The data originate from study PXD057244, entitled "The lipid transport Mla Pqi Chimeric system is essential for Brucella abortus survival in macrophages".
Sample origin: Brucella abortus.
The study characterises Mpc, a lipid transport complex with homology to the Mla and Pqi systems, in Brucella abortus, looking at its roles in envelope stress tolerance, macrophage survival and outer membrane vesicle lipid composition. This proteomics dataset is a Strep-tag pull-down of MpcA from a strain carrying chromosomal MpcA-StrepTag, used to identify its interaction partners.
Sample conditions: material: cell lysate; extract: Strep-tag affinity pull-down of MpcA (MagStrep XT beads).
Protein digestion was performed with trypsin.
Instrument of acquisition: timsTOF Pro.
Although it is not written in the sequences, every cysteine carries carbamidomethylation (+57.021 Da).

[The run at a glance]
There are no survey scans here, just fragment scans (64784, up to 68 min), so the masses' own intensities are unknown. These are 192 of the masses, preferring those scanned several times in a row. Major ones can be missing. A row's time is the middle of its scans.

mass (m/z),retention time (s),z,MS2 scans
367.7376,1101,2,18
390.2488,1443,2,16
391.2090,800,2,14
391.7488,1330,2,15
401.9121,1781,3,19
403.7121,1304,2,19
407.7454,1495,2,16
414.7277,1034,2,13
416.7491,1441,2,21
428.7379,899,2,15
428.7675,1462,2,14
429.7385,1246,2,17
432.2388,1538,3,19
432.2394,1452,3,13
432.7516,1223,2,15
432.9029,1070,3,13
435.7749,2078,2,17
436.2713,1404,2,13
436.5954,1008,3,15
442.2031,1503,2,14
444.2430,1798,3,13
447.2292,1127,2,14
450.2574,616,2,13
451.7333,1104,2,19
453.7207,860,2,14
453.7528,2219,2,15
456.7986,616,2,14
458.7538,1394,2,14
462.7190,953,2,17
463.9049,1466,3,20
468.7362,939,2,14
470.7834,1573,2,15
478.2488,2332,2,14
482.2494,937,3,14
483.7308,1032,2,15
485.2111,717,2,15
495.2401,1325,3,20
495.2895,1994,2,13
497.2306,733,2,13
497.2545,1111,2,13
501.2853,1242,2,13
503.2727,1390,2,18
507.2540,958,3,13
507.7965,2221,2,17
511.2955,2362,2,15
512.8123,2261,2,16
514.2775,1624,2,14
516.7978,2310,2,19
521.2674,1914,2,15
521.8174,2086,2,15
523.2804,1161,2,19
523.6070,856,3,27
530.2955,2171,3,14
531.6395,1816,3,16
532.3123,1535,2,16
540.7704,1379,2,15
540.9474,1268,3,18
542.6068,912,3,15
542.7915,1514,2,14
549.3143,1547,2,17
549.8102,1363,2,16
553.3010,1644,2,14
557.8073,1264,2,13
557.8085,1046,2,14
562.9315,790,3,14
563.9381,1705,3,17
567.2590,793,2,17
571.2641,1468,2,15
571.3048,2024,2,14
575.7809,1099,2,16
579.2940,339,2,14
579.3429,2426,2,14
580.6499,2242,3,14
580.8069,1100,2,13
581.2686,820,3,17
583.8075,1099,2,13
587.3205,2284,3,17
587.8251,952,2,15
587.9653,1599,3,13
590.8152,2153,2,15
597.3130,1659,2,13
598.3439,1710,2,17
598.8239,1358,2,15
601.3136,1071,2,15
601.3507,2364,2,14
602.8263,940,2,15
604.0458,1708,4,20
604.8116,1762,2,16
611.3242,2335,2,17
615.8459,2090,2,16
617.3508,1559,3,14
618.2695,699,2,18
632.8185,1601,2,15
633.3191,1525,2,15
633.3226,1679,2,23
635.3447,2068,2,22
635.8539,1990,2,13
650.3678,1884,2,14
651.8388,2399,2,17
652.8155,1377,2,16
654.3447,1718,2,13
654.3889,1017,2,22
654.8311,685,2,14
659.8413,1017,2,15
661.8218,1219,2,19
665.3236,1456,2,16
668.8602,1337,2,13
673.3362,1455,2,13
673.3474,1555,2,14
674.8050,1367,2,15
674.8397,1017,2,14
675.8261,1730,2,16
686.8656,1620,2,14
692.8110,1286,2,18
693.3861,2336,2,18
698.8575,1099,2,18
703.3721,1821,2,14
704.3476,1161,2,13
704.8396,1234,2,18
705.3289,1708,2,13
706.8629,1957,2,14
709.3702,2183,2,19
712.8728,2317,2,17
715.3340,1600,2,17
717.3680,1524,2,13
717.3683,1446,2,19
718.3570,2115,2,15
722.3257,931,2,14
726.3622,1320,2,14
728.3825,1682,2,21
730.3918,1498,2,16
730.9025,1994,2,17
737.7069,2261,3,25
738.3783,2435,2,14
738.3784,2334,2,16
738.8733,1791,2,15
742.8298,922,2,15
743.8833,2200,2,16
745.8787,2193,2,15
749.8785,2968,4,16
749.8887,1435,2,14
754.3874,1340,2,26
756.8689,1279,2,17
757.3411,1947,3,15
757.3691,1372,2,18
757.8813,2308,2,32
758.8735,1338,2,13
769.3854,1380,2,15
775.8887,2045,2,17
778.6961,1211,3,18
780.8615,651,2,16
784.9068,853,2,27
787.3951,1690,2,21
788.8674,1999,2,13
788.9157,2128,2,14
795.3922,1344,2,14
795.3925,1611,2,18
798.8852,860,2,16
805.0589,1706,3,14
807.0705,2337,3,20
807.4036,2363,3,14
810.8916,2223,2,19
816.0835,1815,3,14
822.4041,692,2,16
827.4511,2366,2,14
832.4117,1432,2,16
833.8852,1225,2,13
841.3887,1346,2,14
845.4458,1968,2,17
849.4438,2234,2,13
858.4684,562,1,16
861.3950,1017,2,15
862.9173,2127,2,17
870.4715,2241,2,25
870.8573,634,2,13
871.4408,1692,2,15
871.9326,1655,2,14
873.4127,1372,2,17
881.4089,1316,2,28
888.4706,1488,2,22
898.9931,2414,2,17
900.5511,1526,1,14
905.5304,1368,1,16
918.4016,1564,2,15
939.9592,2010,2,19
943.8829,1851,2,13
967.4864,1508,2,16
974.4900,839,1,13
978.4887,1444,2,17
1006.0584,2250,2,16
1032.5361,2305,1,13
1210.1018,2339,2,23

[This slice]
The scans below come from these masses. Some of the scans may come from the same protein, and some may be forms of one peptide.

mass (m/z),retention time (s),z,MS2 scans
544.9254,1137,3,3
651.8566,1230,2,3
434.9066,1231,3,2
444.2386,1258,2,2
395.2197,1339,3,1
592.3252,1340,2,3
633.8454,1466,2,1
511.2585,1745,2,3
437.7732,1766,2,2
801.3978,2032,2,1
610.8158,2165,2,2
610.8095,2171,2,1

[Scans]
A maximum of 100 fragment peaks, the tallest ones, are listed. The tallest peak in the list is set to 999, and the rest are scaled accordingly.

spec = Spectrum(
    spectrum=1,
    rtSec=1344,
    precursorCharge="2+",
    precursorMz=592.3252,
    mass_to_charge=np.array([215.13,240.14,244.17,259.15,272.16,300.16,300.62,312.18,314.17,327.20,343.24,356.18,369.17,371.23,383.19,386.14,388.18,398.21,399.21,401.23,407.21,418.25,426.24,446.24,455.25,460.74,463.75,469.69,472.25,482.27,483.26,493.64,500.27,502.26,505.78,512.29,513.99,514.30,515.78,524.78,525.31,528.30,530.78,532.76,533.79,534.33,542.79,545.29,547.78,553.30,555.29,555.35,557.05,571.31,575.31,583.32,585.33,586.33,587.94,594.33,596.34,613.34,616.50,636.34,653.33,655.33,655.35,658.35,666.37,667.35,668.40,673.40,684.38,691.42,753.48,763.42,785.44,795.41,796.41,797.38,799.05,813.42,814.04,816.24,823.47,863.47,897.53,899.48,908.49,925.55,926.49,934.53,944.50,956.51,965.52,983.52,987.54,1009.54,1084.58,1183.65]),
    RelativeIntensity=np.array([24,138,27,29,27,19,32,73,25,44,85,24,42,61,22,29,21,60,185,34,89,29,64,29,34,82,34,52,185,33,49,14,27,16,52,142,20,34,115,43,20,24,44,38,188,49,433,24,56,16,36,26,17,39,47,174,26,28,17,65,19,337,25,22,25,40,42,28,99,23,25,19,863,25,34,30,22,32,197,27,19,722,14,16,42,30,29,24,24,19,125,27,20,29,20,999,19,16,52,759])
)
Fragment matches:
240.14 b3-H2O
272.16 internal TGL
312.18 y2
314.17 internal LEA
371.23 b4
398.21 y7-H2O²⁺
399.21 y3
407.21 y7²⁺
463.75 y8²⁺
483.26 y9-H2O²⁺
500.27 b5
512.29 y4
533.79 y10-H2O²⁺
542.79 y10²⁺
553.30 b6-H2O
571.31 b6
583.32 precursor-H2O²⁺
613.34 y5
666.37 y6-H2O
667.35 y6-NH3
684.38 y6
785.44 b8
795.41 y7-H2O
813.42 y7
908.49 y8-H2O
926.49 y8
965.52 y9-H2O
983.52 y9
1009.54 b10
1084.58 y10
1183.65 precursor
Top hit: VTGLEATLSHR (confidence 99%)
Source protein: Heme transporter BhuA (BruAb1_1345, Q57CF7)

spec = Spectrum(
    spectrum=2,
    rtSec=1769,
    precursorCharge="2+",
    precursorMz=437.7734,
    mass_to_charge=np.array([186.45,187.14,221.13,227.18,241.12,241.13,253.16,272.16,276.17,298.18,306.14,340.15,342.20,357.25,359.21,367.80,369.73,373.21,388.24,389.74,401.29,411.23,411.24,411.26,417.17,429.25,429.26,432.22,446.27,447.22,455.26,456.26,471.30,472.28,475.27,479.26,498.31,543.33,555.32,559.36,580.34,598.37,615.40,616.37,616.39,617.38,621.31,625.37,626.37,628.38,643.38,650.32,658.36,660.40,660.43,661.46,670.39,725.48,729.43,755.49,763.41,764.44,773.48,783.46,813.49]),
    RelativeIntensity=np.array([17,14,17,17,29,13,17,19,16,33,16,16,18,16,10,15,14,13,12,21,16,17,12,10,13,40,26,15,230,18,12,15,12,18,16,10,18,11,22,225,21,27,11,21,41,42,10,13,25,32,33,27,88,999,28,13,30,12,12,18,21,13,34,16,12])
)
Fragment matches:
187.14 a2
272.16 internal TIG
276.17 y2
298.18 b3-H2O
411.26 b4-H2O
429.25 y4-NH3
429.26 b4
446.27 y4
559.36 y5
643.38 y6-NH3
660.40 y6
755.49 y7-H2O
773.48 y7
Top hit: TITIGLTR (confidence 99%)
Source protein: Heme transporter BhuA (BruAb1_1345, Q57CF7)

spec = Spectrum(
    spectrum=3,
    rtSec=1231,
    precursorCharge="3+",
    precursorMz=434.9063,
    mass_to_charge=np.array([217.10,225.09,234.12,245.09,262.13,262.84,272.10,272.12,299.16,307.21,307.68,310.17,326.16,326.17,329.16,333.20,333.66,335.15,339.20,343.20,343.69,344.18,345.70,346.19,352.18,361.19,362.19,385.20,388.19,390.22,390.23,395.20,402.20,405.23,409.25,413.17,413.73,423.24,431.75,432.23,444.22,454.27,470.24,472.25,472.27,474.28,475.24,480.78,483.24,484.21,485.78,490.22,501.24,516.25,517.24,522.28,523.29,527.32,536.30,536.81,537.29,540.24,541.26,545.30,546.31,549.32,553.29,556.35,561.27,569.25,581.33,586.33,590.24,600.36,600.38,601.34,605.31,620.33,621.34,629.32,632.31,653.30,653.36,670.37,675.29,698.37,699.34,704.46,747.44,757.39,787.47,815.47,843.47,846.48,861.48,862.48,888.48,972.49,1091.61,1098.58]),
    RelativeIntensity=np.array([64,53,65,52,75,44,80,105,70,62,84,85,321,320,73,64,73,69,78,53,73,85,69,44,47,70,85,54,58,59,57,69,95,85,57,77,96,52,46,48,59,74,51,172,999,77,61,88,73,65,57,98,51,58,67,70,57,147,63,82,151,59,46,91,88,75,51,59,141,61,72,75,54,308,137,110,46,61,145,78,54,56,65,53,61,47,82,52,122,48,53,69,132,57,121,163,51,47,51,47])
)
Fragment matches:
272.12 internal AAE
326.17 internal PVE
361.19 internal VNF
454.27 y4-H2O
472.27 y4
480.78 y8²⁺
536.30 y9-H2O²⁺
545.30 y9²⁺
600.38 y5
747.44 y6
843.47 y7-H2O
861.48 y7
Top hit: AAAEVNFKPVEK (confidence 99%)
Source protein: Heme transporter BhuA (BruAb1_1345, Q57CF7)

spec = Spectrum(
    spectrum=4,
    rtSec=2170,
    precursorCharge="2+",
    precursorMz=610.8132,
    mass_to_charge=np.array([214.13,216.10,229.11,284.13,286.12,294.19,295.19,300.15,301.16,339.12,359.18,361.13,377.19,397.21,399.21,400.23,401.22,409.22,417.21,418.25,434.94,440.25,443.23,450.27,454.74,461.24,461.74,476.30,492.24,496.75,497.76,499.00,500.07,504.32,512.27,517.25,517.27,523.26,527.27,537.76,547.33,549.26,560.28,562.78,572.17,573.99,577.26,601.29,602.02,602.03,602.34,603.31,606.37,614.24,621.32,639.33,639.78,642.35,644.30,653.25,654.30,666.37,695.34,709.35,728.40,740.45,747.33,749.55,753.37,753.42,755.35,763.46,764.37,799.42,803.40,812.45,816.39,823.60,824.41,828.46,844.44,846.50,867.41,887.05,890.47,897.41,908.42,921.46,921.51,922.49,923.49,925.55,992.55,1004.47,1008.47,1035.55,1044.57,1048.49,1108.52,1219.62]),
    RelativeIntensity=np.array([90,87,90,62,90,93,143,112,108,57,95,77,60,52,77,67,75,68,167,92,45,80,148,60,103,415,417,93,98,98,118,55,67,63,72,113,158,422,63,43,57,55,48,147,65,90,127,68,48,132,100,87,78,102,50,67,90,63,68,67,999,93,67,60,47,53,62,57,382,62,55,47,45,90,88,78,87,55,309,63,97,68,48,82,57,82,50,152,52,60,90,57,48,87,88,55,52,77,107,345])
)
Fragment matches:
229.11 b2
284.13 internal DAP
300.15 b3
359.18 internal AVMG
377.19 y7²⁺
397.21 b4
399.21 internal PAVM
409.22 y3
461.24 y9²⁺
461.74 y9²⁺ M+1
496.75 y10²⁺
523.26 y5
654.30 y6
753.37 y7
824.41 y8
921.46 y9
Top hit: LDAPAVMGGFSR (confidence 90%)
Source protein: N-formylglutamate amidohydrolase (BruAb1_1735, Q57BD1)

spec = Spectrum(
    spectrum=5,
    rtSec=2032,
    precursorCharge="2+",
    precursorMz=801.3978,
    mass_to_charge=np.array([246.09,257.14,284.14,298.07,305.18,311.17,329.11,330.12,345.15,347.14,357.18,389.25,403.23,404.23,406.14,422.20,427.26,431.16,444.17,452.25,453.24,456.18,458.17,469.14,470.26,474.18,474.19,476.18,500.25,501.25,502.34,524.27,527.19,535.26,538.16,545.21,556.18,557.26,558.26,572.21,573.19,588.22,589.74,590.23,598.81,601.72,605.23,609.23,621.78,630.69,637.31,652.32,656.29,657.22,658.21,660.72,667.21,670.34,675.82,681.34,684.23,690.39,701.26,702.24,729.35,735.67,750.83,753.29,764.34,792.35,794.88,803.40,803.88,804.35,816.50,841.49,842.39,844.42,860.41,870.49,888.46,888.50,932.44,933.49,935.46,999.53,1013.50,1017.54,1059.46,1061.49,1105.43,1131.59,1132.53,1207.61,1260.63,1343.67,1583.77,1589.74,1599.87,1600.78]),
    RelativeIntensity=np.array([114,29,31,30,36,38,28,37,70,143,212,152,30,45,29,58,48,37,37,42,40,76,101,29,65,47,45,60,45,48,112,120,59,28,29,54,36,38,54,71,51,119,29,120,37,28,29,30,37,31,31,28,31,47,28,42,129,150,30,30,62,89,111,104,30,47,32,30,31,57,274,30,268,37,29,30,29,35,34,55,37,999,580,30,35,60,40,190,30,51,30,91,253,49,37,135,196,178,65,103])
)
Fragment matches:
357.18 b3
404.23 y3
452.25 b4-H2O
453.24 b4-NH3
470.26 b4
524.27 b5-NH3
558.26 y11-NH3²⁺
670.34 b6
932.44 y9
1061.49 y10
1132.53 y11
Top hit: QDLIAEPSGASEWAK (confidence 90%)
Source protein: N-formylglutamate amidohydrolase (BruAb1_1735, Q57BD1)

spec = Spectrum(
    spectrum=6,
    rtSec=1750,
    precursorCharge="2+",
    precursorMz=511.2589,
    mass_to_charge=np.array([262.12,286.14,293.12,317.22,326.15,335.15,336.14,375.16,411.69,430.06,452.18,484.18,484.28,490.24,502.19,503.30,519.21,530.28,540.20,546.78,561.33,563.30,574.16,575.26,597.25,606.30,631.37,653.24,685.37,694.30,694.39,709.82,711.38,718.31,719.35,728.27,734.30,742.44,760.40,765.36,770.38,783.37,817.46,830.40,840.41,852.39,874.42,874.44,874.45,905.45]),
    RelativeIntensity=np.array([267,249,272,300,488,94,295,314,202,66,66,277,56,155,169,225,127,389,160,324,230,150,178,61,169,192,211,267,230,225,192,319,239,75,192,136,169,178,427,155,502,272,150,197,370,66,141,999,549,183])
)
Fragment matches:
262.12 b2
317.22 y3
502.19 b4-NH3
503.30 y4
631.37 y5
760.40 y6
874.44 y7
Top hit: FNEQWGIK (confidence 99%)
Source protein: Heme transporter BhuA (BruAb1_1345, Q57CF7)

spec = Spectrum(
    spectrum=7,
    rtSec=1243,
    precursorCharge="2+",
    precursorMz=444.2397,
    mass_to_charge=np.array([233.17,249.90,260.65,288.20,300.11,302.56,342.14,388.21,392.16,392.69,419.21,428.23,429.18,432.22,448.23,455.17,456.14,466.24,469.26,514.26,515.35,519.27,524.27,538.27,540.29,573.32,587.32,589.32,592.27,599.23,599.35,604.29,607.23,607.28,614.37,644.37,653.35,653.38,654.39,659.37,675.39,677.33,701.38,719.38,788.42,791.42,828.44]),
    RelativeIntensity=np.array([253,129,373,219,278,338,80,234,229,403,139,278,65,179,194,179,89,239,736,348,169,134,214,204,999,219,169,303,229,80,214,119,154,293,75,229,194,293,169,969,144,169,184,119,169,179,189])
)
Fragment matches: -
Top hit: no reliable match

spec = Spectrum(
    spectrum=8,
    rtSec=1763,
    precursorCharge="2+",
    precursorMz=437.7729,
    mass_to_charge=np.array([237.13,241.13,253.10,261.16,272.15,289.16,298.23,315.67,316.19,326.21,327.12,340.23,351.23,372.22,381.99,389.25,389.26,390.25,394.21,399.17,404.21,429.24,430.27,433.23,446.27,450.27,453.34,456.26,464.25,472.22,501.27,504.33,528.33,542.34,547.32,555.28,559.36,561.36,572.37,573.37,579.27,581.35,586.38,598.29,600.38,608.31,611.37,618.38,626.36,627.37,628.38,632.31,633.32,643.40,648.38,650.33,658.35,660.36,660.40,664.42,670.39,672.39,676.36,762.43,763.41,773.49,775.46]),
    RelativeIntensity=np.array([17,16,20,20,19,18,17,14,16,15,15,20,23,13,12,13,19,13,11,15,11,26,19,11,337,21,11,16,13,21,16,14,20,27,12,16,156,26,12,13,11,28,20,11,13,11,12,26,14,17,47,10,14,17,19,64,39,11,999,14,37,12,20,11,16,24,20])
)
The same precursor as scan 2 and at about the same time. Shared peaks include that scan's y4, y5, y6 and y7.
Fragment matches:
316.19 b3
372.22 y3-NH3
389.25 y3
429.24 y4-NH3
446.27 y4
542.34 y5-NH3
559.36 y5
660.40 y6
773.49 y7
Top hit: TITIGLTR (confidence 99%)
Source protein: Heme transporter BhuA (BruAb1_1345, Q57CF7)

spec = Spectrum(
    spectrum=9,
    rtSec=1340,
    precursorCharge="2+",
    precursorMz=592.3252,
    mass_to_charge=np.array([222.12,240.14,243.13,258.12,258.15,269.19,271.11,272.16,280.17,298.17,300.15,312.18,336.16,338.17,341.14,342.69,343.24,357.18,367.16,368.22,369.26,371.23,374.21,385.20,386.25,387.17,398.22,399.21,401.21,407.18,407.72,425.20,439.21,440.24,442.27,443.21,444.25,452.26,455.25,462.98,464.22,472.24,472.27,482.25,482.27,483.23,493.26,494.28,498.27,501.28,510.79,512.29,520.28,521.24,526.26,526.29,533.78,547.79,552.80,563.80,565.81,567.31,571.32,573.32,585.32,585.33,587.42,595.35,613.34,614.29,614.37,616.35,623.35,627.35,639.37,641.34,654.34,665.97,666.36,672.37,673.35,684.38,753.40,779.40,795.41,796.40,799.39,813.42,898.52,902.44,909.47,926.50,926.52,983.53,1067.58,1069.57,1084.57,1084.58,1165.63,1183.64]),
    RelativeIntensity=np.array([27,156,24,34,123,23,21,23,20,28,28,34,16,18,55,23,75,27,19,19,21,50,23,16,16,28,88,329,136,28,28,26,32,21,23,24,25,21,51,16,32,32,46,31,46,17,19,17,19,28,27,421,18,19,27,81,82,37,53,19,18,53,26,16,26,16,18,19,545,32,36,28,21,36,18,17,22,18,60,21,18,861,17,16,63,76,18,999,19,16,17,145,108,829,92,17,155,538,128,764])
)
Same precursor as scan 1 and at about the same time. Recurring here: that scan's y3, y4, y5, y6, y7, y8, y9 and y10.
Fragment matches:
240.14 b3-H2O
258.15 b3
272.16 internal TGL
298.17 y5-H2O²⁺
300.15 internal GLE
312.18 y2
342.69 y6²⁺
343.24 a4
371.23 b4
398.22 y7-H2O²⁺
399.21 y3
401.21 internal TGLE
482.25 b5-H2O
494.28 y4-H2O
512.29 y4
533.78 y10-H2O²⁺
613.34 y5
654.34 b7-H2O
666.36 y6-H2O
672.37 b7
684.38 y6
795.41 y7-H2O
796.40 y7-NH3
813.42 y7
909.47 y8-NH3
926.50 y8
983.53 y9
1084.57 y10
1183.64 precursor
Top hit: VTGLEATLSHR (confidence 99%)
Source protein: Heme transporter BhuA (BruAb1_1345, Q57CF7)

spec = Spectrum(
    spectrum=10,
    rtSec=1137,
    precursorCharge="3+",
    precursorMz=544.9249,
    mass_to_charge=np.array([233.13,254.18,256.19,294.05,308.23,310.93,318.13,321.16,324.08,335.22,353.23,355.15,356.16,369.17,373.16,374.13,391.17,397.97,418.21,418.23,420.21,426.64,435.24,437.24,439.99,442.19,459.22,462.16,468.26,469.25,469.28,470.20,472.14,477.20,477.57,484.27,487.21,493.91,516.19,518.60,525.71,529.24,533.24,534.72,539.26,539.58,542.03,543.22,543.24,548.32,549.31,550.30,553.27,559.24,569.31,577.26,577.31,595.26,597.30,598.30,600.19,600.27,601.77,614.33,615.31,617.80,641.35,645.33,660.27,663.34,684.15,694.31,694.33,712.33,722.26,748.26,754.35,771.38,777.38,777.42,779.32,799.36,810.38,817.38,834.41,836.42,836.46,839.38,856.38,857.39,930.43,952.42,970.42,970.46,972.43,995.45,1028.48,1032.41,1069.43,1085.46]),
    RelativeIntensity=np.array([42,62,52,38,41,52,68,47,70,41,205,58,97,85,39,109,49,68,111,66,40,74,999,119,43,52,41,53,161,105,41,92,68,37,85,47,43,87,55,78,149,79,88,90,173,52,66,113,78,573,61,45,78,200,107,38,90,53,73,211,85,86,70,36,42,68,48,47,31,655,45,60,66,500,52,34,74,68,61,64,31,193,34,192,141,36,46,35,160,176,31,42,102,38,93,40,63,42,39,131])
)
Fragment matches:
321.16 y2-NH3
335.22 b3-H2O
353.23 b3
374.13 internal DSGN
391.17 b7-H2O²⁺
418.21 y3-NH3
435.24 y3
468.26 b4
477.20 b9-NH3²⁺
534.72 b10-NH3²⁺
539.26 precursor-NH3³⁺
543.22 b10²⁺
548.32 y4
597.30 b5
645.33 y5-H2O
663.34 y5
694.31 b6-H2O
712.33 b6
777.38 y6
799.36 b7
817.38 y7-NH3
834.41 y7
856.38 b8
952.42 b9-H2O
970.42 b9
1085.46 b10
Top hit: RPVDEDSGNDLPYR (confidence 99%)
Source protein: Heme transporter BhuA (BruAb1_1345, Q57CF7)

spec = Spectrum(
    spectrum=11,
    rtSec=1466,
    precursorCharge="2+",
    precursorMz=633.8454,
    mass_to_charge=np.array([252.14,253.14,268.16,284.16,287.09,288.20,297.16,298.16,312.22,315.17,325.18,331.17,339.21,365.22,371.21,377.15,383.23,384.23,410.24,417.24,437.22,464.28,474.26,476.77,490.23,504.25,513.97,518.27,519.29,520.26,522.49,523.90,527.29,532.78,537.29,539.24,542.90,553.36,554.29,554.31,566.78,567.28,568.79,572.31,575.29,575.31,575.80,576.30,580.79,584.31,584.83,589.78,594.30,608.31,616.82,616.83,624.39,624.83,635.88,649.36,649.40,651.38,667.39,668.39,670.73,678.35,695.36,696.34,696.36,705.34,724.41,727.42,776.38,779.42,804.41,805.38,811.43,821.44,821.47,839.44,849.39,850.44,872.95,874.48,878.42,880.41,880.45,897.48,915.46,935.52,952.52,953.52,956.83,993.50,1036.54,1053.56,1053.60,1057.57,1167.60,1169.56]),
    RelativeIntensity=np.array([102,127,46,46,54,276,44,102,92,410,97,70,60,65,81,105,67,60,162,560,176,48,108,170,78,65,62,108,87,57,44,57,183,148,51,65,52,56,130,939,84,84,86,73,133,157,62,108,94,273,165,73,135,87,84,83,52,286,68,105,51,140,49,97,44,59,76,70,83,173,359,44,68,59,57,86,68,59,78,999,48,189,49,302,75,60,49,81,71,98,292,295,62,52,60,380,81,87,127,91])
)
Fragment matches:
288.20 y2
297.16 b3-H2O
315.17 b3
410.24 b4-H2O
417.24 y3
476.77 y8²⁺
527.29 y9²⁺
554.31 y4
575.31 y10-H2O²⁺
575.80 y10-NH3²⁺
584.31 y10²⁺
624.83 precursor-H2O²⁺
667.39 y5
696.36 b7-NH3
724.41 y6
821.44 y7-H2O
839.44 y7
850.44 b8
952.52 y8
953.52 y8 M+1
1036.54 y9-NH3
1053.56 y9
1167.60 y10
Top hit: VNTLDGIHEIR (confidence 99%)
Source protein: N-formylglutamate amidohydrolase (BruAb1_1735, Q57BD1)

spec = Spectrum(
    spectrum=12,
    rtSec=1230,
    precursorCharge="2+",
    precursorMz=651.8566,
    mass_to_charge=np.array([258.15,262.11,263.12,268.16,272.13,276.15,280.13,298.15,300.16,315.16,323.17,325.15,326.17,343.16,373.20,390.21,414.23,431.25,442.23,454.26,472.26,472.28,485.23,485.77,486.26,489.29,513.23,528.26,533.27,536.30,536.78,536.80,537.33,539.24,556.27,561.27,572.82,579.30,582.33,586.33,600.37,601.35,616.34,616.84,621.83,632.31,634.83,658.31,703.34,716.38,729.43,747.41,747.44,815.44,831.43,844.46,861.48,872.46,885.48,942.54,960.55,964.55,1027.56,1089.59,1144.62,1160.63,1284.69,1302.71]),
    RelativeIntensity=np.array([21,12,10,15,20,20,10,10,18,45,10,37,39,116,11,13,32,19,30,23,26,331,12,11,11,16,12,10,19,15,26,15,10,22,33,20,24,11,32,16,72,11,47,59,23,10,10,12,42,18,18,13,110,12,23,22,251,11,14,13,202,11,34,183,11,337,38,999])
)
Same neutral mass as scan 3, in a different charge state and at about the same time. Shared peaks include scan 3's y4, y5, y6 and y7.
Fragment matches:
258.15 y2-H2O
272.13 internal AAE
276.15 y2
300.16 internal AEV
325.15 b4-H2O
326.17 internal PVE
343.16 b4
390.21 internal NFK
414.23 a5
431.25 y7²⁺
442.23 b5
454.26 y4-H2O
472.28 y4
489.29 internal VNFK
536.30 y9-H2O²⁺
536.80 y9-H2O²⁺ M+1
539.24 b6-NH3
556.27 b6
600.37 y5
616.34 y11²⁺
616.84 y11²⁺ M+1
703.34 b7
729.43 y6-H2O
747.44 y6
831.43 b8
844.46 y7-NH3
861.48 y7
942.54 y8-H2O
960.55 y8
1027.56 b10
1089.59 y9
1160.63 y10
1302.71 precursor
Top hit: AAAEVNFKPVEK (confidence 99%)
Source protein: Heme transporter BhuA (BruAb1_1345, Q57CF7)

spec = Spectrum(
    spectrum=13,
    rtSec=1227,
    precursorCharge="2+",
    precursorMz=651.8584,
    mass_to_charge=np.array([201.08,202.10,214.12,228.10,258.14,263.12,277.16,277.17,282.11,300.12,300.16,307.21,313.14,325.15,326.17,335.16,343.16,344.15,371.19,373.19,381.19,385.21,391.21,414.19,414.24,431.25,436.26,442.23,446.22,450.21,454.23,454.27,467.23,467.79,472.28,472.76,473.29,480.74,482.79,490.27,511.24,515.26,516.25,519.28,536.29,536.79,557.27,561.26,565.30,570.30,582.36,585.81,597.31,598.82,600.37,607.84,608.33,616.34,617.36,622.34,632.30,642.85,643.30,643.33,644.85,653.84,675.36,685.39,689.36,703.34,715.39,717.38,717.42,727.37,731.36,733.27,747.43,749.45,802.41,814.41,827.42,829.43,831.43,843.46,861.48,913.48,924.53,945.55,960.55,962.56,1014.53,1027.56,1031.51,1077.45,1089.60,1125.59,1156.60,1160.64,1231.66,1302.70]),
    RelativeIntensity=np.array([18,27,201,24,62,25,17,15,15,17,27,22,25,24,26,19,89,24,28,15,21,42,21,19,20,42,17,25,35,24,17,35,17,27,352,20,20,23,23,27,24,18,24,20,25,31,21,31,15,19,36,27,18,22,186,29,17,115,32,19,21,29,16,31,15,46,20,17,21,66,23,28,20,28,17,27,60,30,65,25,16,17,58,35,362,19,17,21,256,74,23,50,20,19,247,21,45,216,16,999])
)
Same precursor as scan 12 and at about the same time. Shared peaks include that scan's y5, y6, y7, y7²⁺, y8, y9, y10 and y11²⁺.
Fragment matches:
258.14 y2-H2O
300.16 internal AEV
325.15 b4-H2O
326.17 internal PVE
343.16 b4
371.19 internal AAEV
431.25 y7²⁺
442.23 b5
454.27 y4-H2O
472.28 y4
536.29 y9-H2O²⁺
536.79 y9-NH3²⁺
570.30 b11-NH3²⁺
582.36 y5-H2O
600.37 y5
616.34 y11²⁺
642.85 precursor-H2O²⁺
703.34 b7
747.43 y6
814.41 b8-NH3
831.43 b8
843.46 y7-H2O
861.48 y7
960.55 y8
1027.56 b10
1089.60 y9
1156.60 b11
1160.64 y10
1231.66 y11
1302.70 precursor
Top hit: AAAEVNFKPVEK (confidence 99%)
Source protein: Heme transporter BhuA (BruAb1_1345, Q57CF7)

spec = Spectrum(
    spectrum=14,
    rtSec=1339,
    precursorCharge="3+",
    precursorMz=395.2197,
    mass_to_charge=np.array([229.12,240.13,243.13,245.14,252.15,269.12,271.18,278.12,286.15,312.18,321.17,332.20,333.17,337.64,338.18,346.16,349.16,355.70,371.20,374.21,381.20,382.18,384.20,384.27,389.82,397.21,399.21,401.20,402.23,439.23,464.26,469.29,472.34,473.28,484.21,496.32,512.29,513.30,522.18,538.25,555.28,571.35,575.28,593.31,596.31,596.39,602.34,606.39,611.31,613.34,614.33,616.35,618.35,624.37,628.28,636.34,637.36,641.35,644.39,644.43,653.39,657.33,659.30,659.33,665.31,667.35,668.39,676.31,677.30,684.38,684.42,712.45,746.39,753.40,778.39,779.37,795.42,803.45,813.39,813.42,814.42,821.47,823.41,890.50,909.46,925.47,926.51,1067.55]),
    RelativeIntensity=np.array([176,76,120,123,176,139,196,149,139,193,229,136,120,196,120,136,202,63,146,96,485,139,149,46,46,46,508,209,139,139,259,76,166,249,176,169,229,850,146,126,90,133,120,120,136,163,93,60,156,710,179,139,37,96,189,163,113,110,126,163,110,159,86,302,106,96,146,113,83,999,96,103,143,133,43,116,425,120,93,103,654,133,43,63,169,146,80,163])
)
Same neutral mass as scan 1, at another charge and at about the same time. Recurring here: that scan's y2, y3, y4, y5, y6, y7 and y8.
Fragment matches:
240.13 b3-H2O
312.18 y2
338.18 internal LSH
381.20 y3-H2O
382.18 y3-NH3
399.21 y3
401.20 internal TGLE
439.23 internal TLSH
512.29 y4
596.31 y5-NH3
613.34 y5
667.35 y6-NH3
684.38 y6
813.42 y7
926.51 y8
1067.55 y10-NH3
Top hit: VTGLEATLSHR (confidence 99%)
Source protein: Heme transporter BhuA (BruAb1_1345, Q57CF7)

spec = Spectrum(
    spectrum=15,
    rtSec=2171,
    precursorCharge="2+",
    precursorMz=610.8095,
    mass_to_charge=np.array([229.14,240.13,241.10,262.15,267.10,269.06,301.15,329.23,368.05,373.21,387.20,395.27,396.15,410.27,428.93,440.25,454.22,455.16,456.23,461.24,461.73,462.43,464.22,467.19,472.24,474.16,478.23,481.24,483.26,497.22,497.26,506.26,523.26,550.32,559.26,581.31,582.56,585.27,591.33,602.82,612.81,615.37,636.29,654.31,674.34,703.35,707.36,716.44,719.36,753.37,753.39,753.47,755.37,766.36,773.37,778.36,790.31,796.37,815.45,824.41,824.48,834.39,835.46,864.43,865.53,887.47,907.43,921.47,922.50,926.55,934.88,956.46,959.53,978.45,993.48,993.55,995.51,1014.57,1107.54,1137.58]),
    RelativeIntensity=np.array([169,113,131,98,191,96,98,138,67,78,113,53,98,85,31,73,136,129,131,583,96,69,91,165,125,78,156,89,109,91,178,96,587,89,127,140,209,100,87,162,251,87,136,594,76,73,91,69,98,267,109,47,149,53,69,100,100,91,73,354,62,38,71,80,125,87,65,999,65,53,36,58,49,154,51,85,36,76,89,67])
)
The same precursor as scan 4 and at about the same time. Recurring here: that scan's y5, y6, y7, y8, y9 and y9²⁺.
Fragment matches:
262.15 y2
456.23 internal PAVMG
461.24 y9²⁺
523.26 y5
636.29 y6-H2O
654.31 y6
753.37 y7
755.37 b8
824.41 y8
921.47 y9
1107.54 y11
Top hit: LDAPAVMGGFSR (confidence 99%)
Source protein: N-formylglutamate amidohydrolase (BruAb1_1735, Q57BD1)

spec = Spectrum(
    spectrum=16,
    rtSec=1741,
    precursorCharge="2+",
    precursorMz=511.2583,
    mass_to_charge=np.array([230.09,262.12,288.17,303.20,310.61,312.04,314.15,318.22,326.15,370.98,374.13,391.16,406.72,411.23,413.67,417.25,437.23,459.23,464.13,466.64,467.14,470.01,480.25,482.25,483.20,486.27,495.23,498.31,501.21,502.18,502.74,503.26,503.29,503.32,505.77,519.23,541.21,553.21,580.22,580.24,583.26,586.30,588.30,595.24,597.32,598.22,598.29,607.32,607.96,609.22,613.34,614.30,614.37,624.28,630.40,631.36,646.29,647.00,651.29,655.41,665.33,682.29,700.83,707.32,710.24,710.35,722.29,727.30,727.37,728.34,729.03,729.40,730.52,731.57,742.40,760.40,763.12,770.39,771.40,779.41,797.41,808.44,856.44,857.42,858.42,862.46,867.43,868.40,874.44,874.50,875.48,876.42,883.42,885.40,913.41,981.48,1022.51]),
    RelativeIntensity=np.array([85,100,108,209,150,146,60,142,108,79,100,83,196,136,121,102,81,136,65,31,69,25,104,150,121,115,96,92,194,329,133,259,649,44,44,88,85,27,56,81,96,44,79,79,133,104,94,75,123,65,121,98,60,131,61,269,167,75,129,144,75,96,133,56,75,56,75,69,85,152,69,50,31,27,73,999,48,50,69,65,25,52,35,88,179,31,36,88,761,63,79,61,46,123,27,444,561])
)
The same precursor as scan 6 and at about the same time. The peaks in common include scan 6's b2, y4, y5, y6 and y7.
Fragment matches:
262.12 b2
374.13 b3-NH3
391.16 b3
486.27 y4-NH3
501.21 b4-H2O
502.18 b4-NH3
502.74 precursor-NH3²⁺
503.29 y4
519.23 b4
631.36 y5
742.40 y6-H2O
760.40 y6
856.44 y7-H2O
857.42 y7-NH3
874.44 y7
Top hit: FNEQWGIK (confidence 98%)
Source protein: Heme transporter BhuA (BruAb1_1345, Q57CF7)

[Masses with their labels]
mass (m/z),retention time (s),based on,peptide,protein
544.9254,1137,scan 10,RPVDEDSGNDLPYR,Heme transporter BhuA (Q57CF7)
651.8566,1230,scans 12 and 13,AAAEVNFKPVEK,Heme transporter BhuA (Q57CF7)
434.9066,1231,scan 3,AAAEVNFKPVEK,Heme transporter BhuA (Q57CF7)
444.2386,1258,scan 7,no label,-
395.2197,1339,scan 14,VTGLEATLSHR,Heme transporter BhuA (Q57CF7)
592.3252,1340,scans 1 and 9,VTGLEATLSHR,Heme transporter BhuA (Q57CF7)
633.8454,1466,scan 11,VNTLDGIHEIR,N-formylglutamate amidohydrolase (Q57BD1)
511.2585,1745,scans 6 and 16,FNEQWGIK,Heme transporter BhuA (Q57CF7)
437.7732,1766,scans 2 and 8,TITIGLTR,Heme transporter BhuA (Q57CF7)
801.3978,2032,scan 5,QDLIAEPSGASEWAK,N-formylglutamate amidohydrolase (Q57BD1)
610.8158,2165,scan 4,LDAPAVMGGFSR,N-formylglutamate amidohydrolase (Q57BD1)
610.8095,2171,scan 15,LDAPAVMGGFSR,N-formylglutamate amidohydrolase (Q57BD1)

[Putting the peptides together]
- Scans 1, 2, 3, 6, 8, 9, 10, 12, 13, 14 and 16: 5 peptides of Heme transporter BhuA (BruAb1_1345, Q57CF7). These scans cover residues 490-508, 515-528, 533-544 and 611-618 of its 620 residues.
- Scans 4, 5, 11 and 15: 3 peptides of N-formylglutamate amidohydrolase (BruAb1_1735, Q57BD1). These scans cover residues 103-114, 259-273 and 282-292 of its 302 residues.